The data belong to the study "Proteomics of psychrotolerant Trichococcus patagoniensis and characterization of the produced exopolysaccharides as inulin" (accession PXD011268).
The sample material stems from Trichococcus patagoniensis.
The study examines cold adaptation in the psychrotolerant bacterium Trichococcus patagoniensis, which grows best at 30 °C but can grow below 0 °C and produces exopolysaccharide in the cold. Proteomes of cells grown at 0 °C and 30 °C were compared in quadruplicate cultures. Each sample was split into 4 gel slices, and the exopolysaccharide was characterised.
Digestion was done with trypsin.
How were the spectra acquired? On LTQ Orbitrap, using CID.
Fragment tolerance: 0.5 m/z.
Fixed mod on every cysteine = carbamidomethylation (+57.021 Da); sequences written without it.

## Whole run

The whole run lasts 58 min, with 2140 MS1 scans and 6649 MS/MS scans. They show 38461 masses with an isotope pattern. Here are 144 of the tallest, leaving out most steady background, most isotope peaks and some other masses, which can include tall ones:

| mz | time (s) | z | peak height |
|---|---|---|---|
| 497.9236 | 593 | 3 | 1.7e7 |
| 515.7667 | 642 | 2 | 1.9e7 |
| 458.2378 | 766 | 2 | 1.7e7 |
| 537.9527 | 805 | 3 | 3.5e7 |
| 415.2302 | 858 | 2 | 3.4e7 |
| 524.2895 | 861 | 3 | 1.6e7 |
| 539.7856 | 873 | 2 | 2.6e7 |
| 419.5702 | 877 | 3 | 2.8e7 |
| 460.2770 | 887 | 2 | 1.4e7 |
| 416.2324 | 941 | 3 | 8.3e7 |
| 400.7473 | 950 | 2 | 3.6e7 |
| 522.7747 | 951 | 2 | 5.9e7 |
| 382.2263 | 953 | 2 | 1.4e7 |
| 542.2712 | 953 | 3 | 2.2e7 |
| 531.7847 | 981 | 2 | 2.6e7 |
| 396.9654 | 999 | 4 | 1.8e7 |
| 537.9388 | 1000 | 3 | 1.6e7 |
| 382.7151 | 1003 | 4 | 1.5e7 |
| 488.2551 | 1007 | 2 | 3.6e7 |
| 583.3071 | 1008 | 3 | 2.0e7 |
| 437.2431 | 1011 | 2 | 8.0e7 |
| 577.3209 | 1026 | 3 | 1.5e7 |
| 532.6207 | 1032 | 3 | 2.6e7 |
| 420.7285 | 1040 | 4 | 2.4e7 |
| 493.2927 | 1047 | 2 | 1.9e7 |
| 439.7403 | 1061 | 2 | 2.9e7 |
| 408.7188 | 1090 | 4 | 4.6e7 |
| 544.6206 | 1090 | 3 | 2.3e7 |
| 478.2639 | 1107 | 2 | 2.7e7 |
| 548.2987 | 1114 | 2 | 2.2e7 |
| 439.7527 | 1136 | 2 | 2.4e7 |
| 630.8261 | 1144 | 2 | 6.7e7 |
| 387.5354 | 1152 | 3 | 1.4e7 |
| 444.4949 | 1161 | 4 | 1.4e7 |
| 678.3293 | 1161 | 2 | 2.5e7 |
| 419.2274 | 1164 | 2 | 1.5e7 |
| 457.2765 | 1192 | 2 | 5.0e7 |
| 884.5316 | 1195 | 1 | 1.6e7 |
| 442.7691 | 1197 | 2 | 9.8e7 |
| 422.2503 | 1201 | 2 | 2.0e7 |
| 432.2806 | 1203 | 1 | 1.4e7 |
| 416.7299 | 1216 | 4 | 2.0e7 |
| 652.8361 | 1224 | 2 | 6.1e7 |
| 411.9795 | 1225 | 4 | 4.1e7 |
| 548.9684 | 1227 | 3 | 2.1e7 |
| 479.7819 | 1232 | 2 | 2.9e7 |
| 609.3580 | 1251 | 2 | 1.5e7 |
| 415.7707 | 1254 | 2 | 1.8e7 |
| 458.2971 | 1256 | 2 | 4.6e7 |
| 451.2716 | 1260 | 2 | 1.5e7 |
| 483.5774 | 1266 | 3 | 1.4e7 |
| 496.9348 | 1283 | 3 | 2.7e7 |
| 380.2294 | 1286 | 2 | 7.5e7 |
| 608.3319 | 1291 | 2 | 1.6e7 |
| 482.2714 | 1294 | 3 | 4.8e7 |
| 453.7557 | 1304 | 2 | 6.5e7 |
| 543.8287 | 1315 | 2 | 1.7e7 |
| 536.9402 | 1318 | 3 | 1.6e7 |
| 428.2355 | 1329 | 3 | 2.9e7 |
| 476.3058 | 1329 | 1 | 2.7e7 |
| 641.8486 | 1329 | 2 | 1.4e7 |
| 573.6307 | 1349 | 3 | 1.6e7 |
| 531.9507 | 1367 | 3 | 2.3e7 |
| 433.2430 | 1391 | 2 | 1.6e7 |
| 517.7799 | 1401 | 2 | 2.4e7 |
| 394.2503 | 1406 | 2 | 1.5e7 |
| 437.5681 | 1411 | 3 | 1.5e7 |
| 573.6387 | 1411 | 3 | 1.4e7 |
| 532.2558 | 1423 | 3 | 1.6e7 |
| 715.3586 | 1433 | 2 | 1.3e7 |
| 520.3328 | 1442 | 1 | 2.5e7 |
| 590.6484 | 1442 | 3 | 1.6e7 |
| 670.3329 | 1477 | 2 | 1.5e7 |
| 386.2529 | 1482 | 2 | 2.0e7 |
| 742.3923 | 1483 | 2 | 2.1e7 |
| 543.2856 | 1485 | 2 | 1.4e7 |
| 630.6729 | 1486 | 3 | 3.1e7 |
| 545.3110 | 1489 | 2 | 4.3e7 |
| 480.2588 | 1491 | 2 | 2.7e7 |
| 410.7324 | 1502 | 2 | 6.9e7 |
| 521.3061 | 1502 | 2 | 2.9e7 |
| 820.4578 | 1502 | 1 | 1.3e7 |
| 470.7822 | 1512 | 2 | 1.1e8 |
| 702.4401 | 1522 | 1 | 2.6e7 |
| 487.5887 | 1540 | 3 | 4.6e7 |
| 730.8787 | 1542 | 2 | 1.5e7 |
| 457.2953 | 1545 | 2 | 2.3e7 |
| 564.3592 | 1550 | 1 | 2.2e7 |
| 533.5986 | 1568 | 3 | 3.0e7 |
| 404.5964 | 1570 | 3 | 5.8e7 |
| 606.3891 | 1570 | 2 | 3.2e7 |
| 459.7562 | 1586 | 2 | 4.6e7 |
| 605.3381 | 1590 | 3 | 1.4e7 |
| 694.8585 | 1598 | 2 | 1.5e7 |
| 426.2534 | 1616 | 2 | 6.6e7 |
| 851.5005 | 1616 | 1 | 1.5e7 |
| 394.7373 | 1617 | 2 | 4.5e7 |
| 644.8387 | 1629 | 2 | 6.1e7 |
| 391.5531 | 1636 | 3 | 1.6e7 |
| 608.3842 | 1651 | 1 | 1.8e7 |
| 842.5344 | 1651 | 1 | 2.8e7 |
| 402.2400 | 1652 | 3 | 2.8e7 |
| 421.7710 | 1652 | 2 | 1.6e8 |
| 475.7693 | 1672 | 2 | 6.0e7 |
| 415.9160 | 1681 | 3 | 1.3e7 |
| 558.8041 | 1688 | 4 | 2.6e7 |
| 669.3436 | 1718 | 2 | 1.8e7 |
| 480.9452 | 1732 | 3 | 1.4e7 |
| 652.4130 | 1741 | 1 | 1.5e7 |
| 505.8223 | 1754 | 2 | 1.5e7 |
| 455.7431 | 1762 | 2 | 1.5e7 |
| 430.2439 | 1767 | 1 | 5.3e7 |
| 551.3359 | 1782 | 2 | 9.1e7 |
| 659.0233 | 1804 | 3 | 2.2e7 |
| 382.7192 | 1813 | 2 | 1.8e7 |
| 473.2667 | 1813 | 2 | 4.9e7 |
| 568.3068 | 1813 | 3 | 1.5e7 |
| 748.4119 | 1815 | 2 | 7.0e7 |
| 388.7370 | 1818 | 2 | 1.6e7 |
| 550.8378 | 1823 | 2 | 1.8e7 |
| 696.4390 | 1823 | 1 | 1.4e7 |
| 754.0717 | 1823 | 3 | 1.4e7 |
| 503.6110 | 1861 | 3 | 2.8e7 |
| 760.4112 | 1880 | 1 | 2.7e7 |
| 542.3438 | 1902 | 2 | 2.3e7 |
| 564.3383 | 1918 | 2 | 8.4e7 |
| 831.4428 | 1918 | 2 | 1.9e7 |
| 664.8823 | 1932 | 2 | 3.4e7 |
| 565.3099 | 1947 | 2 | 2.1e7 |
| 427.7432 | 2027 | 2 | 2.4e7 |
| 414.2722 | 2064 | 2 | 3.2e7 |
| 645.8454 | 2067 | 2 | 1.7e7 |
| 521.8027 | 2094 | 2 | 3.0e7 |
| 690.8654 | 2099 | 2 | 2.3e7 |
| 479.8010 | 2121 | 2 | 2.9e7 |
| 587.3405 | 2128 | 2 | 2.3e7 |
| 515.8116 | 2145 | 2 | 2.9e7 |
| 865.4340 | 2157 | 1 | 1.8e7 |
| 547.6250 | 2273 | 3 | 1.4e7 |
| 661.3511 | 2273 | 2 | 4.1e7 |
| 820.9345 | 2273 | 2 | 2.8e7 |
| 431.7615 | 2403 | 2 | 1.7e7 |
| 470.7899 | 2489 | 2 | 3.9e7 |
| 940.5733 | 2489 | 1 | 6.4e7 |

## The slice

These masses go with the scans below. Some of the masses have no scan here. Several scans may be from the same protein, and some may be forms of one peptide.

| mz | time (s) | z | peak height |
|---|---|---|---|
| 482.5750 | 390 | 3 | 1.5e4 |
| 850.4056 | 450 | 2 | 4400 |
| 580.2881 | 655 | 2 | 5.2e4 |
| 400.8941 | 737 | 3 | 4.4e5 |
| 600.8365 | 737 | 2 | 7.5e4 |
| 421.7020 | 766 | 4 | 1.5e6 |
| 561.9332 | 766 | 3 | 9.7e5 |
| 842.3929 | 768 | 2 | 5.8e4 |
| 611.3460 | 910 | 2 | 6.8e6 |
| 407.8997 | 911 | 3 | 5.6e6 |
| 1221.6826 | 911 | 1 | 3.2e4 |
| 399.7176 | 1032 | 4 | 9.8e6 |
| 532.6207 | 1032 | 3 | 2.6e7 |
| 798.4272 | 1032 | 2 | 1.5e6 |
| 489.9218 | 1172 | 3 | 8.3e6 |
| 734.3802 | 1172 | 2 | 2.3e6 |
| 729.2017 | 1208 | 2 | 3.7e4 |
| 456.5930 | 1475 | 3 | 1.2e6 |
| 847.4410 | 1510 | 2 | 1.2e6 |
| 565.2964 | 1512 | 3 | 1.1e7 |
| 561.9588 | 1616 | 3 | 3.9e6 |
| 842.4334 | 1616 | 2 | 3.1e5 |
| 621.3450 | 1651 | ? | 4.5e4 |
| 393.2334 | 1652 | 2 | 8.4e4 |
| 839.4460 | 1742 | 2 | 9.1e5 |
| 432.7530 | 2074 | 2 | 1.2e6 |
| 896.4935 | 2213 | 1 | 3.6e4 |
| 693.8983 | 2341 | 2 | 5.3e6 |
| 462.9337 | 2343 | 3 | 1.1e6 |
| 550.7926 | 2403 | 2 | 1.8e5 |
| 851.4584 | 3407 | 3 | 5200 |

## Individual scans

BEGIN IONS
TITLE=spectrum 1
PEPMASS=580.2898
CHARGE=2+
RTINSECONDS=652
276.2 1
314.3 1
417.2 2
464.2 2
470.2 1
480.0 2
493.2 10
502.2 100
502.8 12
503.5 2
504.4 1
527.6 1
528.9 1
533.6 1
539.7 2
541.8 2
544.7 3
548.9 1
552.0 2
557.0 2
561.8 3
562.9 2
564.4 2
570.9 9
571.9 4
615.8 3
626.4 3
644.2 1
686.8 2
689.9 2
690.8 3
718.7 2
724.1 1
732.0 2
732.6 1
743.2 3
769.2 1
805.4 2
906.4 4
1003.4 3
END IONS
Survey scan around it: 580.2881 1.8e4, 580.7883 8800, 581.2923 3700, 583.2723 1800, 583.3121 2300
Matches:
#1 GVPTDSSVNQR 99%
Assignments: 805.4 y(7) | 906.4 y(8) | 1003.4 y(9) | 502.2 y(9)(2+) | 557.0 b(6) | 743.2 b(8) | 493.2 y(9)-H2O(2+) | 570.9 precursor-H2O(2+)

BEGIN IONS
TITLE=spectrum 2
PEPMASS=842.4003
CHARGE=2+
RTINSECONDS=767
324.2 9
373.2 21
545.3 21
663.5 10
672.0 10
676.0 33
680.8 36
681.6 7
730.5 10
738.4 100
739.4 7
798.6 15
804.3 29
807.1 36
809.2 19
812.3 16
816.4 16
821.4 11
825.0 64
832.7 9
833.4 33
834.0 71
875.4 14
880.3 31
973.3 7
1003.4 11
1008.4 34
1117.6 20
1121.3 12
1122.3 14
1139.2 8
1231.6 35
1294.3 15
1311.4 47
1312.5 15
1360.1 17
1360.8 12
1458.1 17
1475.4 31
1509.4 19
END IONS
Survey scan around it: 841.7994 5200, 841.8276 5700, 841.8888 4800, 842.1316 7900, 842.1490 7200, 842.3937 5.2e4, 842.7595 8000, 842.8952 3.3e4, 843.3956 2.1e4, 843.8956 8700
Matches:
#1 AHDENNQAKMGDVVR 99%
Assignments: 373.2 y(3) | 545.3 y(5) | 676.0 y(6) | 804.3 y(7) | 875.4 y(8) | 1003.4 y(9) | 1117.6 y(10) | 1231.6 y(11) | 1360.8 y(12) | 680.8 y(12)(2+) | 1475.4 y(13) | 738.4 y(13)(2+) | 807.1 y(14)(2+) | 324.2 b(3) | 809.2 b(7) | 880.3 b(8) | 1008.4 b(9) | 1139.2 b(10) | 1311.4 b(12) | 1509.4 b(14) | 672.0 y(12)-H2O(2+) | 1121.3 b(10)-H2O | 1122.3 b(10)-NH3 | 1294.3 b(12)-NH3 | 833.4 precursor-H2O(2+) | 1312.5 b(12) isotope

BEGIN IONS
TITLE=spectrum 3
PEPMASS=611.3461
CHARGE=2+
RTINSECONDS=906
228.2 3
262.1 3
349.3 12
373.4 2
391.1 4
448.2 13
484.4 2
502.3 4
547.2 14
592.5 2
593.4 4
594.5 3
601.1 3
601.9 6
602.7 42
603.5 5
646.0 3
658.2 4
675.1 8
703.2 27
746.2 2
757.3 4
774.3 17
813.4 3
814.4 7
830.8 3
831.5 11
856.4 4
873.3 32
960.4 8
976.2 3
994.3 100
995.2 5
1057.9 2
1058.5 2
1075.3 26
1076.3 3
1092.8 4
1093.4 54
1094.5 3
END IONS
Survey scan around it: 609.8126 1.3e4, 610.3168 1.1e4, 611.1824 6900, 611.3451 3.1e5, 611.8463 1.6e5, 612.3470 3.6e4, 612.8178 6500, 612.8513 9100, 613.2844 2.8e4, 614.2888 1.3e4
Matches:
#1 KVYQGVVVSDK 99%
Assignments: 262.1 y(2) | 349.3 y(3) | 448.2 y(4) | 703.2 y(7) | 831.5 y(8) | 994.3 y(9) | 1093.4 y(10) | 228.2 b(2) | 391.1 b(3) | 675.1 b(6) | 774.3 b(7) | 873.3 b(8) | 960.4 b(9) | 1075.3 b(10) | 813.4 y(8)-H2O | 814.4 y(8)-NH3 | 976.2 y(9)-H2O | 502.3 b(4)-NH3 | 658.2 b(6)-NH3 | 757.3 b(7)-NH3 | 856.4 b(8)-NH3 | 746.2 a(7) | 547.2 y(5) or y(10)(2+) | 602.7 precursor-H2O(2+) | 995.2 y(9) isotope | 1094.5 y(10) isotope

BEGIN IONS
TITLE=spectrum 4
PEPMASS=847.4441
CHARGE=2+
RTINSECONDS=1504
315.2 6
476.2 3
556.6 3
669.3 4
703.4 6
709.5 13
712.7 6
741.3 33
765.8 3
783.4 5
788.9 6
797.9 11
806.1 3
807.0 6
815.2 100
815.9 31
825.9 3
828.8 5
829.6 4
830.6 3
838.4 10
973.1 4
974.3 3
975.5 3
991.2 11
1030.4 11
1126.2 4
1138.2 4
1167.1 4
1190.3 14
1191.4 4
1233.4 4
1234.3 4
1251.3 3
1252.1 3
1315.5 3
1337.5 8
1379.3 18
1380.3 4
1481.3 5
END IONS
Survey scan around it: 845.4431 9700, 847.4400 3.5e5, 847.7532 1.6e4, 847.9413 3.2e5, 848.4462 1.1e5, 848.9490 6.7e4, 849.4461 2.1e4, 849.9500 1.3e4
Matches:
#1 VIGSFCGGNVM[Oxidation]LKPAK 99%
Assignments: 315.2 y(3) | 1030.4 y(10) | 1190.3 y(11) | 1337.5 y(12) | 669.3 y(12)(2+) | 712.7 y(13)(2+) | 1481.3 y(14) | 741.3 y(14)(2+) | 797.9 y(15)(2+) | 991.2 b(10) | 1138.2 b(11) | 1251.3 b(12) | 1379.3 b(13) | 1233.4 b(12)-H2O | 1234.3 b(12)-NH3 | 476.2 a(5) | 838.4 precursor-H2O(2+) | 1191.4 y(11) isotope | 1252.1 b(12) isotope | 1380.3 b(13) isotope

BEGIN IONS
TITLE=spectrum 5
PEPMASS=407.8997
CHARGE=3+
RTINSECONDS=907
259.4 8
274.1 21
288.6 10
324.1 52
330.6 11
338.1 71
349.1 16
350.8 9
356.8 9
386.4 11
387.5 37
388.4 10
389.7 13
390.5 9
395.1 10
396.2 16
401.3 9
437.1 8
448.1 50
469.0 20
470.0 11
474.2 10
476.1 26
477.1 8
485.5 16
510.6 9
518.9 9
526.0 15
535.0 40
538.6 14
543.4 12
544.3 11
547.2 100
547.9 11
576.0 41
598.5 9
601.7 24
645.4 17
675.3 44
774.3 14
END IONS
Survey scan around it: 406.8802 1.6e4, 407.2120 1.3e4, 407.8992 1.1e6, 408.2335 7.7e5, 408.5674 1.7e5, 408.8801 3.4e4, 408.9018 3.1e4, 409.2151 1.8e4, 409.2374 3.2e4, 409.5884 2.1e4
Same neutral mass as scan 3, in a different charge state and at about the same time. Recurring here: that scan's b(6), b(7), y(3) and y(4).
Matches:
#1 KVYQGVVVSDK 99%
Assignments: 349.1 y(3) | 448.1 y(4) | 274.1 y(5)(2+) | 324.1 y(6)(2+) | 288.6 b(5)(2+) | 675.3 b(6) | 338.1 b(6)(2+) | 774.3 b(7) | 387.5 b(7)(2+) | 437.1 b(8)(2+) | 547.2 y(5) or y(10)(2+)

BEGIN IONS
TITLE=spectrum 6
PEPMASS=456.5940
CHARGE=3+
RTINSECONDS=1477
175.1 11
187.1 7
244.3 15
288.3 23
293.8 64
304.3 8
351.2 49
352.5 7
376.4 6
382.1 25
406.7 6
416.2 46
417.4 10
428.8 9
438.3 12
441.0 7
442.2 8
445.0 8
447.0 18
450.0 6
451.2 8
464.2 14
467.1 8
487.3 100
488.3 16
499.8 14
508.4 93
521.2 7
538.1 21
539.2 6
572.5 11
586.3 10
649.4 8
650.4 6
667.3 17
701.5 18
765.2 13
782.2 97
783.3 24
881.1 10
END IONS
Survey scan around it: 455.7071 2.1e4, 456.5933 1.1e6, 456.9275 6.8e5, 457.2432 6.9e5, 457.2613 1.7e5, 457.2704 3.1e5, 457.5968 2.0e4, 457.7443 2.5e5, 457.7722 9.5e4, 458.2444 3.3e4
Matches:
#1 [Gln->pyro-Glu]-QLKNAEDVAKLR 99%
Assignments: 175.1 y(1) | 288.3 y(2) | 416.2 y(3) | 487.3 y(4) | 244.3 y(4)(2+) | 586.3 y(5) | 293.8 y(5)(2+) | 701.5 y(6) | 351.2 y(6)(2+) | 451.2 y(8)(2+) | 508.4 y(9)(2+) | 572.5 y(10)(2+) | 382.1 y(10)(3+) | 467.1 b(4) | 538.1 b(5) | 667.3 b(6) | 782.2 b(7) | 441.0 b(8)(2+) | 406.7 y(7)-H2O(2+) | 442.2 y(8)-H2O(2+) | 450.0 b(4)-NH3 | 521.2 b(5)-NH3 | 488.3 y(4) isotope | 539.2 b(5) isotope | 783.3 b(7) isotope

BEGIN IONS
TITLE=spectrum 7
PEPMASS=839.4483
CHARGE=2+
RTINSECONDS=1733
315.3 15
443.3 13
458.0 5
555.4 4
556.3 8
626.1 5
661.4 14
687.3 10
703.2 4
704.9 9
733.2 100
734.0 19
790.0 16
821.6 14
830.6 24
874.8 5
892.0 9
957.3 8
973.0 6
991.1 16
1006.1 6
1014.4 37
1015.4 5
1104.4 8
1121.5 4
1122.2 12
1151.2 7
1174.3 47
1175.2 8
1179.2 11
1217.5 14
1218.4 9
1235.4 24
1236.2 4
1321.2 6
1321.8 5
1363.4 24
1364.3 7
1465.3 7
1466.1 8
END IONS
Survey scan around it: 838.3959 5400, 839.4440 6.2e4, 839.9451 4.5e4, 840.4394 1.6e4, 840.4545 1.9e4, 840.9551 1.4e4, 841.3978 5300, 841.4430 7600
Relative to scan 4, this peptide measures about 15.99 Da lighter. Recurring here: scan 4's b(10) and y(3). Moved by the same mass: scan 4's b(11) to 1122.2, b(12) to 1235.4, b(13) to 1363.4, y(10) to 1014.4, y(11) to 1174.3.
Matches:
#1 VIGSFCGGNVMLKPAK 99%
Assignments: 315.3 y(3) | 443.3 y(4) | 556.3 y(5) | 687.3 y(6) | 957.3 y(9) | 1014.4 y(10) | 1174.3 y(11) | 661.4 y(12)(2+) | 704.9 y(13)(2+) | 733.2 y(14)(2+) | 790.0 y(15)(2+) | 892.0 b(9) | 991.1 b(10) | 1122.2 b(11) | 1235.4 b(12) | 1363.4 b(13) | 703.2 b(7)-H2O | 973.0 b(10)-H2O | 1104.4 b(11)-H2O | 1217.5 b(12)-H2O | 1015.4 y(10) isotope | 1175.2 y(11) isotope | 1236.2 b(12) isotope | 1364.3 b(13) isotope

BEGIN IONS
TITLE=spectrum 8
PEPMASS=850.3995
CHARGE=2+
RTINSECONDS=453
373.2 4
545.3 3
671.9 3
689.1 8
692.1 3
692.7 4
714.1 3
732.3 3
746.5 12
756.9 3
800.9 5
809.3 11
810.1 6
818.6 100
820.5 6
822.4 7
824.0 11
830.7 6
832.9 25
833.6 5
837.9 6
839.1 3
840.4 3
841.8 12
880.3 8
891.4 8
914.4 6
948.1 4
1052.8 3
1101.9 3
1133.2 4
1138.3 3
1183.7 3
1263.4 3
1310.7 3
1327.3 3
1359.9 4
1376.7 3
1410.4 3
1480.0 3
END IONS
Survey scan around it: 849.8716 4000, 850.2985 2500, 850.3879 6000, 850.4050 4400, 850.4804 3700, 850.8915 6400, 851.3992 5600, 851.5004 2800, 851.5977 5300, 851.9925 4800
Relative to scan 2, this peptide measures about 16.00 Da heavier. The peaks in common include that scan's b(7), b(8), y(3) and y(5). Moved by the same mass, divided by the ion's charge: that scan's y(7) to 820.5, y(8) to 891.4, y(12) to 1376.7, y(12)(2+) to 689.1, y(13)(2+) to 746.5.
Matches:
#1 AHDENNQAKM[Oxidation]GDVVR 99%
Assignments: 373.2 y(3) | 545.3 y(5) | 820.5 y(7) | 891.4 y(8) | 1376.7 y(12) | 689.1 y(12)(2+) | 746.5 y(13)(2+) | 809.3 b(7) | 880.3 b(8) | 810.1 b(7) isotope

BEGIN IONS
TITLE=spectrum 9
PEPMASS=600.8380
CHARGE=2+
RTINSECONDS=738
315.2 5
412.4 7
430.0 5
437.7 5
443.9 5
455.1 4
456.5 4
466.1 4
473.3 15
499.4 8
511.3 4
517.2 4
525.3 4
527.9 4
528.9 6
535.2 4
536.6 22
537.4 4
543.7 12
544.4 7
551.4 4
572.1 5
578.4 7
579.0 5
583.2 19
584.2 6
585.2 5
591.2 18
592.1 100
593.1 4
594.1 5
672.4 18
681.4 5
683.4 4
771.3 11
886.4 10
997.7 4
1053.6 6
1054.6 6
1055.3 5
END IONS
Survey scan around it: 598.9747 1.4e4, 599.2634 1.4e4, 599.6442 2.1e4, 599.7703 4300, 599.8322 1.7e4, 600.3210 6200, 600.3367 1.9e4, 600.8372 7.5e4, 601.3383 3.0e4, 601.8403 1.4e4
Matches:
#1 NAEDVAKLRGK 99%
Assignments: 473.3 y(4) | 672.4 y(6) | 771.3 y(7) | 886.4 y(8) | 543.7 y(10)(2+) | 315.2 b(3) | 430.0 b(4) | 1054.6 b(10) | 455.1 y(4)-H2O | 572.1 a(6) | 583.2 b(6)-NH3 or y(5)-H2O | 592.1 precursor-H2O(2+)

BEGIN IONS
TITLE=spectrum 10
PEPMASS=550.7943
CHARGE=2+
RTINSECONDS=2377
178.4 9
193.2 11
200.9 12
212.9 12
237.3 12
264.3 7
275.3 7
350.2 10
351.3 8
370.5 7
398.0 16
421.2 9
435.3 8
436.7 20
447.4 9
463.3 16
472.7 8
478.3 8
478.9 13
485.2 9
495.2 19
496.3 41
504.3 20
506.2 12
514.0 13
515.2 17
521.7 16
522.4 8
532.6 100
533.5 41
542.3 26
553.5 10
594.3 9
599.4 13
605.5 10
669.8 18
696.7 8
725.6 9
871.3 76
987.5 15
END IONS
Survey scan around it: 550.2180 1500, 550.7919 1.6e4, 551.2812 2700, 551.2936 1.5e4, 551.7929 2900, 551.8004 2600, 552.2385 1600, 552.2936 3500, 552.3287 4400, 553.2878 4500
Matches: unidentified

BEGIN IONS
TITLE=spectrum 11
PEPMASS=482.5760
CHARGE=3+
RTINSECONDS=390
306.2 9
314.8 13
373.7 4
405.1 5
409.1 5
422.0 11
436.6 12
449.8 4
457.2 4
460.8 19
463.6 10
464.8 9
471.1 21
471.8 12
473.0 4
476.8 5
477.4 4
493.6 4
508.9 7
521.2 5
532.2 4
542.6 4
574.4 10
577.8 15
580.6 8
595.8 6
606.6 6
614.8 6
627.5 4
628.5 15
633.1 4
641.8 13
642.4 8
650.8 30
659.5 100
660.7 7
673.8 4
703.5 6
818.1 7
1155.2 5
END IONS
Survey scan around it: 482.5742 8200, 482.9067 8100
Matches:
#1 KYKAHDENNQAK 99%
Assignments: 574.4 y(5) | 703.5 y(6) | 577.8 y(10)(2+) | 659.5 y(11)(2+) | 628.5 b(5) | 314.8 b(5)(2+) | 436.6 b(7)(2+) | 614.8 b(10)(2+) | 641.8 b(11)-H2O(2+) or b(11)-NH3(2+) | 476.8 precursor-H2O(3+)

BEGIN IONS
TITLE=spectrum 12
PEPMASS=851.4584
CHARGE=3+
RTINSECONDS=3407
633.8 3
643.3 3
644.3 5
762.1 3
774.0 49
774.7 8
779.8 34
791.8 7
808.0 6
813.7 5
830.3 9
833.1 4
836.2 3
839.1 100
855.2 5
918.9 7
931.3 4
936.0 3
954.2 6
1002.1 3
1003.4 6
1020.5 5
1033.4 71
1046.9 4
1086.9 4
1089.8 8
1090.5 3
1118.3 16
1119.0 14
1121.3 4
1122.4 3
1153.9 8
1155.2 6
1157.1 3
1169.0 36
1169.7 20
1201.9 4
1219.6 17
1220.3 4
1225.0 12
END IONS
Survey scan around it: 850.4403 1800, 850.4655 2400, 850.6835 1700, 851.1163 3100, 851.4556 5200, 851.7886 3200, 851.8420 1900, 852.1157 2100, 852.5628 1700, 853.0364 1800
Matches:
#1 ITTGINDSELLELCKFFNIVPK with an M+1 precursor 85%
Assignments: 1033.4 y(17)(2+) | 1118.3 y(19)(2+) | 1169.0 y(20)(2+) | 779.8 y(20)(3+) | 1219.6 y(21)(2+) | 931.3 b(9)

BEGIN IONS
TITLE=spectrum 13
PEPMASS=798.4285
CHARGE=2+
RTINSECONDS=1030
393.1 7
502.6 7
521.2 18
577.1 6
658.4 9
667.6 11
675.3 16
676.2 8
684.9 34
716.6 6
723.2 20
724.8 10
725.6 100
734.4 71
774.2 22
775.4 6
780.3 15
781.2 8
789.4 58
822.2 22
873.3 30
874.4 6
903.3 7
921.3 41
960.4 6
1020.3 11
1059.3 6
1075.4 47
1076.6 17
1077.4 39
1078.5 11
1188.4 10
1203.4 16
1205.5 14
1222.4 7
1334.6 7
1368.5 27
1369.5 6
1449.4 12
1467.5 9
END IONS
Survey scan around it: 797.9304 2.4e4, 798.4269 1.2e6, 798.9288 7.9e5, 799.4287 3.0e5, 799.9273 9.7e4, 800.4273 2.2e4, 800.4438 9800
Compared with scan 3, the neutral mass is about 374.16 Da heavier. Recurring here: scan 3's b(6), b(7), b(8), b(9) and b(10). Moved by the same mass: that scan's y(3) to 723.2 (y(6) here), y(4) to 822.2 (y(7) here), y(7) to 1077.4 (y(10) here), y(8) to 1205.5 (y(11) here), y(9) to 1368.5 (y(12) here).
Matches:
#1 KVYQGVVVSDKMDK 99%
Assignments: 393.1 y(3) | 521.2 y(4) | 723.2 y(6) | 822.2 y(7) | 921.3 y(8) | 1020.3 y(9) | 1077.4 y(10) | 1205.5 y(11) | 1368.5 y(12) | 684.9 y(12)(2+) | 1467.5 y(13) | 734.4 y(13)(2+) | 675.3 b(6) | 774.2 b(7) | 873.3 b(8) | 960.4 b(9) | 1075.4 b(10) | 1203.4 b(11) | 1334.6 b(12) | 667.6 b(12)(2+) | 1449.4 b(13) | 903.3 y(8)-H2O | 1059.3 y(10)-H2O | 1188.4 y(11)-NH3 | 789.4 precursor-H2O(2+) | 676.2 b(6) isotope | 775.4 b(7) isotope | 874.4 b(8) isotope | 1078.5 y(10) isotope | 1369.5 y(12) isotope

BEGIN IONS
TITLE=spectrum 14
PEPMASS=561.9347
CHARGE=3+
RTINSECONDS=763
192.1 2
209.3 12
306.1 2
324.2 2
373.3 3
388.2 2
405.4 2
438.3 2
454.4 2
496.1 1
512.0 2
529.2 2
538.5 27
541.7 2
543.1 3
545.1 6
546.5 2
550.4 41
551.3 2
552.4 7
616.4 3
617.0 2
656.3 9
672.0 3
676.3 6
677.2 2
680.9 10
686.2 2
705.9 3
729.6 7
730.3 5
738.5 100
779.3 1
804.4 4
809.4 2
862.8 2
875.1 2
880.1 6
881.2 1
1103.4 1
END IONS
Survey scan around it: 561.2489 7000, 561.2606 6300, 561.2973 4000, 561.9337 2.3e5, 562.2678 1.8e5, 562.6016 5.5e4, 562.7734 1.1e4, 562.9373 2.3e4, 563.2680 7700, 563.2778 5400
The same neutral mass as scan 2, at another charge and at about the same time. Recurring here: scan 2's b(7), b(8), y(5), y(6), y(7), y(12)(2+) and y(13)(2+).
Matches:
#1 AHDENNQAKMGDVVR 99%
Assignments: 545.1 y(5) | 676.3 y(6) | 804.4 y(7) | 616.4 y(11)(2+) | 680.9 y(12)(2+) | 738.5 y(13)(2+) | 538.5 y(14)(3+) | 209.3 b(2) | 809.4 b(7) | 880.1 b(8) | 656.3 b(12)(2+) | 705.9 b(13)(2+) | 550.4 y(10)-H2O(2+) | 672.0 y(12)-H2O(2+) | 306.1 b(3)-H2O | 677.2 y(6) isotope | 881.2 b(8) isotope

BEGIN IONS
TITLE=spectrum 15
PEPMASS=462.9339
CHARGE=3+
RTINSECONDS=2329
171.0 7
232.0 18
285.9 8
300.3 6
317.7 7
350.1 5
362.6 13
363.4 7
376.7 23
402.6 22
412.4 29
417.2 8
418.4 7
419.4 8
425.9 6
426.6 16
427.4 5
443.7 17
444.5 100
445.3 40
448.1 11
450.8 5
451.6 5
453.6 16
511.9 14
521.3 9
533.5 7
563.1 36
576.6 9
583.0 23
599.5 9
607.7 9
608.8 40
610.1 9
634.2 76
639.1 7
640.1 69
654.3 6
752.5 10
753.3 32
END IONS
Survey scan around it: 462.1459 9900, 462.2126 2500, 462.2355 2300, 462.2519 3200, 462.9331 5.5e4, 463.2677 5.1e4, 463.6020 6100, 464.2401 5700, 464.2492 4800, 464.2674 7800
Matches:
#1 AVVELAGIADITSK 99%
Assignments: 448.1 y(4) | 563.1 y(5) | 634.2 y(6) | 317.7 y(6)(2+) | 402.6 y(8)(2+) | 608.8 y(12)(2+) | 171.0 b(2) | 640.1 b(7) | 753.3 b(8)

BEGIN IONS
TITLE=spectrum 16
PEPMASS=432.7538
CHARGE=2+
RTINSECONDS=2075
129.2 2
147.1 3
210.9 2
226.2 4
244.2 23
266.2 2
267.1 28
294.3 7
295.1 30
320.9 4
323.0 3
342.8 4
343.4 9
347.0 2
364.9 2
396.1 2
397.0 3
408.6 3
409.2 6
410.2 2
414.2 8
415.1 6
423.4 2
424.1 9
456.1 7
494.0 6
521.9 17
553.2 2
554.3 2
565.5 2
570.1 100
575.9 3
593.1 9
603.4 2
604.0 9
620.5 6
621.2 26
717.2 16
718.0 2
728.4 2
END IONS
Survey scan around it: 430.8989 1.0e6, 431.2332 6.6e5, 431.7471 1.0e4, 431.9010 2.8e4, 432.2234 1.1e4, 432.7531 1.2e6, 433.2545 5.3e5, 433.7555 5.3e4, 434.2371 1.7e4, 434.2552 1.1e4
Matches:
#1 FFNIVPK 99%
Assignments: 147.1 y(1) | 244.2 y(2) | 456.1 y(4) | 570.1 y(5) | 717.2 y(6) | 295.1 b(2) | 409.2 b(3) | 621.2 b(5) | 553.2 y(5)-NH3 | 604.0 b(5)-NH3 | 267.1 a(2) | 593.1 a(5) | 410.2 b(3) isotope | 718.0 y(6) isotope

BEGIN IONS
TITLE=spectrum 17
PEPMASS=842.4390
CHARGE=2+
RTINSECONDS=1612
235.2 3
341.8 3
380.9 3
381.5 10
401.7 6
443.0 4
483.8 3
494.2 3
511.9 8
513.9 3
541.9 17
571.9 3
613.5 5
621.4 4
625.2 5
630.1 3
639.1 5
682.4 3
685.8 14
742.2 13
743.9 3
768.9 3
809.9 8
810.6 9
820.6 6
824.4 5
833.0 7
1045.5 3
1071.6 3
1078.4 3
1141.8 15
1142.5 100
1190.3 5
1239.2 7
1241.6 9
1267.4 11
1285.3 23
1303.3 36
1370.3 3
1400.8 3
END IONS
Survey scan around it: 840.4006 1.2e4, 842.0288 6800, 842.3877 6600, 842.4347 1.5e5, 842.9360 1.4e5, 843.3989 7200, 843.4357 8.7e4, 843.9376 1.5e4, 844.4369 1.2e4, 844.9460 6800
Matches:
#1 SLIEVPM[Oxidation]SESTIPHK 99%
Assignments: 380.9 y(3) | 494.2 y(4) | 682.4 y(6) | 1142.5 y(10) | 571.9 y(10)(2+) | 1241.6 y(11) | 1370.3 y(12) | 685.8 y(12)(2+) | 742.2 y(13)(2+) | 443.0 b(4) | 541.9 b(5) | 639.1 b(6) | 1190.3 b(11) | 1303.3 b(12) | 1285.3 b(12)-H2O

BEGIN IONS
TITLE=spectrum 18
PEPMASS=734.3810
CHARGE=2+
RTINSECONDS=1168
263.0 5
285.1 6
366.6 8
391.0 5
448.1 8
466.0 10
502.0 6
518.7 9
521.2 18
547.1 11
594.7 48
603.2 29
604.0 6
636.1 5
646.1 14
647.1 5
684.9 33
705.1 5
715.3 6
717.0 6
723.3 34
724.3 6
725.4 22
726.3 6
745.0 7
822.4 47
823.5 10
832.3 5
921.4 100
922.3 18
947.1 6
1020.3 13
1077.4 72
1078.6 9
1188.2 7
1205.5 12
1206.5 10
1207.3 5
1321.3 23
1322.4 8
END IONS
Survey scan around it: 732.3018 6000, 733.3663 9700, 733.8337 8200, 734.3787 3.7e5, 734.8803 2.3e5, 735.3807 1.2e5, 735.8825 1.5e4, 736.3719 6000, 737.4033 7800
Against scan 13, the neutral mass is about 128.10 Da lighter. The peaks in common include that scan's y(4), y(6), y(7), y(8), y(9), y(10), y(11) and y(12)(2+). Shifted by that mass: that scan's b(6) to 547.1 (b(5) here), b(9) to 832.3 (b(8) here).
Matches:
#1 VYQGVVVSDKMDK 99%
Assignments: 521.2 y(4) | 636.1 y(5) | 723.3 y(6) | 822.4 y(7) | 921.4 y(8) | 1020.3 y(9) | 1077.4 y(10) | 1205.5 y(11) | 603.2 y(11)(2+) | 684.9 y(12)(2+) | 263.0 b(2) | 391.0 b(3) | 448.1 b(4) | 547.1 b(5) | 832.3 b(8) | 705.1 y(6)-H2O | 594.7 b(11)-H2O(2+) or y(11)-H2O(2+) | 725.4 precursor-H2O(2+) | 724.3 y(6) isotope | 823.5 y(7) isotope | 922.3 y(8) isotope | 1078.6 y(10) isotope

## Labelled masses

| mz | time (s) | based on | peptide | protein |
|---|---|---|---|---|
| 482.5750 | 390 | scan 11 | KYKAHDENNQAK | rpsQ |
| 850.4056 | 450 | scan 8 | AHDENNQAKM[Oxidation]GDVVR | rpsQ |
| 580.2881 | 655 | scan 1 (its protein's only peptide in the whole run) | GVPTDSSVNQR | LPXTG-motif cell wall-anchored protein (A0A2T5IPZ5) (rests on one peptide) |
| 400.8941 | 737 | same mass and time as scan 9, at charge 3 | NAEDVAKLRGK | rpsE |
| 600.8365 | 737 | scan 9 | NAEDVAKLRGK | rpsE |
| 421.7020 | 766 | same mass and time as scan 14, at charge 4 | AHDENNQAKMGDVVR | rpsQ |
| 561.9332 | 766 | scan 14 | AHDENNQAKMGDVVR | rpsQ |
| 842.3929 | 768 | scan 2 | AHDENNQAKMGDVVR | rpsQ |
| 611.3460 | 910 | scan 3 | KVYQGVVVSDK | rpsQ |
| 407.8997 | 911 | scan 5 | KVYQGVVVSDK | rpsQ |
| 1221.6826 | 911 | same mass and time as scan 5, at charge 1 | KVYQGVVVSDK | rpsQ |
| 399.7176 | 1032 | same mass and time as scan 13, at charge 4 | KVYQGVVVSDKMDK | rpsQ |
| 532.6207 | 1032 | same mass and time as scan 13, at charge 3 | KVYQGVVVSDKMDK | rpsQ |
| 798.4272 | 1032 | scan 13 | KVYQGVVVSDKMDK | rpsQ |
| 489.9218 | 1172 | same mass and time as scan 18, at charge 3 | VYQGVVVSDKMDK | rpsQ |
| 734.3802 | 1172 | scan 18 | VYQGVVVSDKMDK | rpsQ |
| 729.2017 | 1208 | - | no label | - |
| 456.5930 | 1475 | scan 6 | [Gln->pyro-Glu]-QLKNAEDVAKLR | rpsE |
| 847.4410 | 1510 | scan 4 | VIGSFCGGNVM[Oxidation]LKPAK | rpsE |
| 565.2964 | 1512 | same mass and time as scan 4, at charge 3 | VIGSFCGGNVM[Oxidation]LKPAK | rpsE |
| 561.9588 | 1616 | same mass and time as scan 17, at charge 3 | SLIEVPM[Oxidation]SESTIPHK | rpsE |
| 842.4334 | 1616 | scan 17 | SLIEVPM[Oxidation]SESTIPHK | rpsE |
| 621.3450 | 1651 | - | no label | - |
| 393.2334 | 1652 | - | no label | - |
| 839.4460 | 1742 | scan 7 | VIGSFCGGNVMLKPAK | rpsE |
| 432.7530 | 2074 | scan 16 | FFNIVPK | L-rhamnulose 1-phosphate aldolase (A0A2T5IK56) |
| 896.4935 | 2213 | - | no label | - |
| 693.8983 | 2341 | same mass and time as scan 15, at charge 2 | AVVELAGIADITSK | rpsE |
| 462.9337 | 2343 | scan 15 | AVVELAGIADITSK | rpsE |
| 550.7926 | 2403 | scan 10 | no label | - |
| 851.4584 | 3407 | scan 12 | ITTGINDSELLELCKFFNIVPK with an M+1 precursor | L-rhamnulose 1-phosphate aldolase (A0A2T5IK56) |

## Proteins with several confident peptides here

- Scans 2, 3, 5, 8, 11, 13, 14 and 18: 5 peptides of Small ribosomal subunit protein uS17 (rpsQ, A0A2T5IP95). These scans cover residues 9-22 and 46-63 of its 88 residues.
- Scans 4, 6, 7, 9, 15 and 17: 5 peptides of Small ribosomal subunit protein uS5 (rpsE, A0A2T5IP79). These scans cover residues 70-100, 113-126 and 146-159 of its 166 residues.
- Scans 12 and 16: 2 peptides of L-rhamnulose 1-phosphate aldolase (C8U37_110109, A0A2T5IK56). These scans cover residues 241-262 of its 268 residues.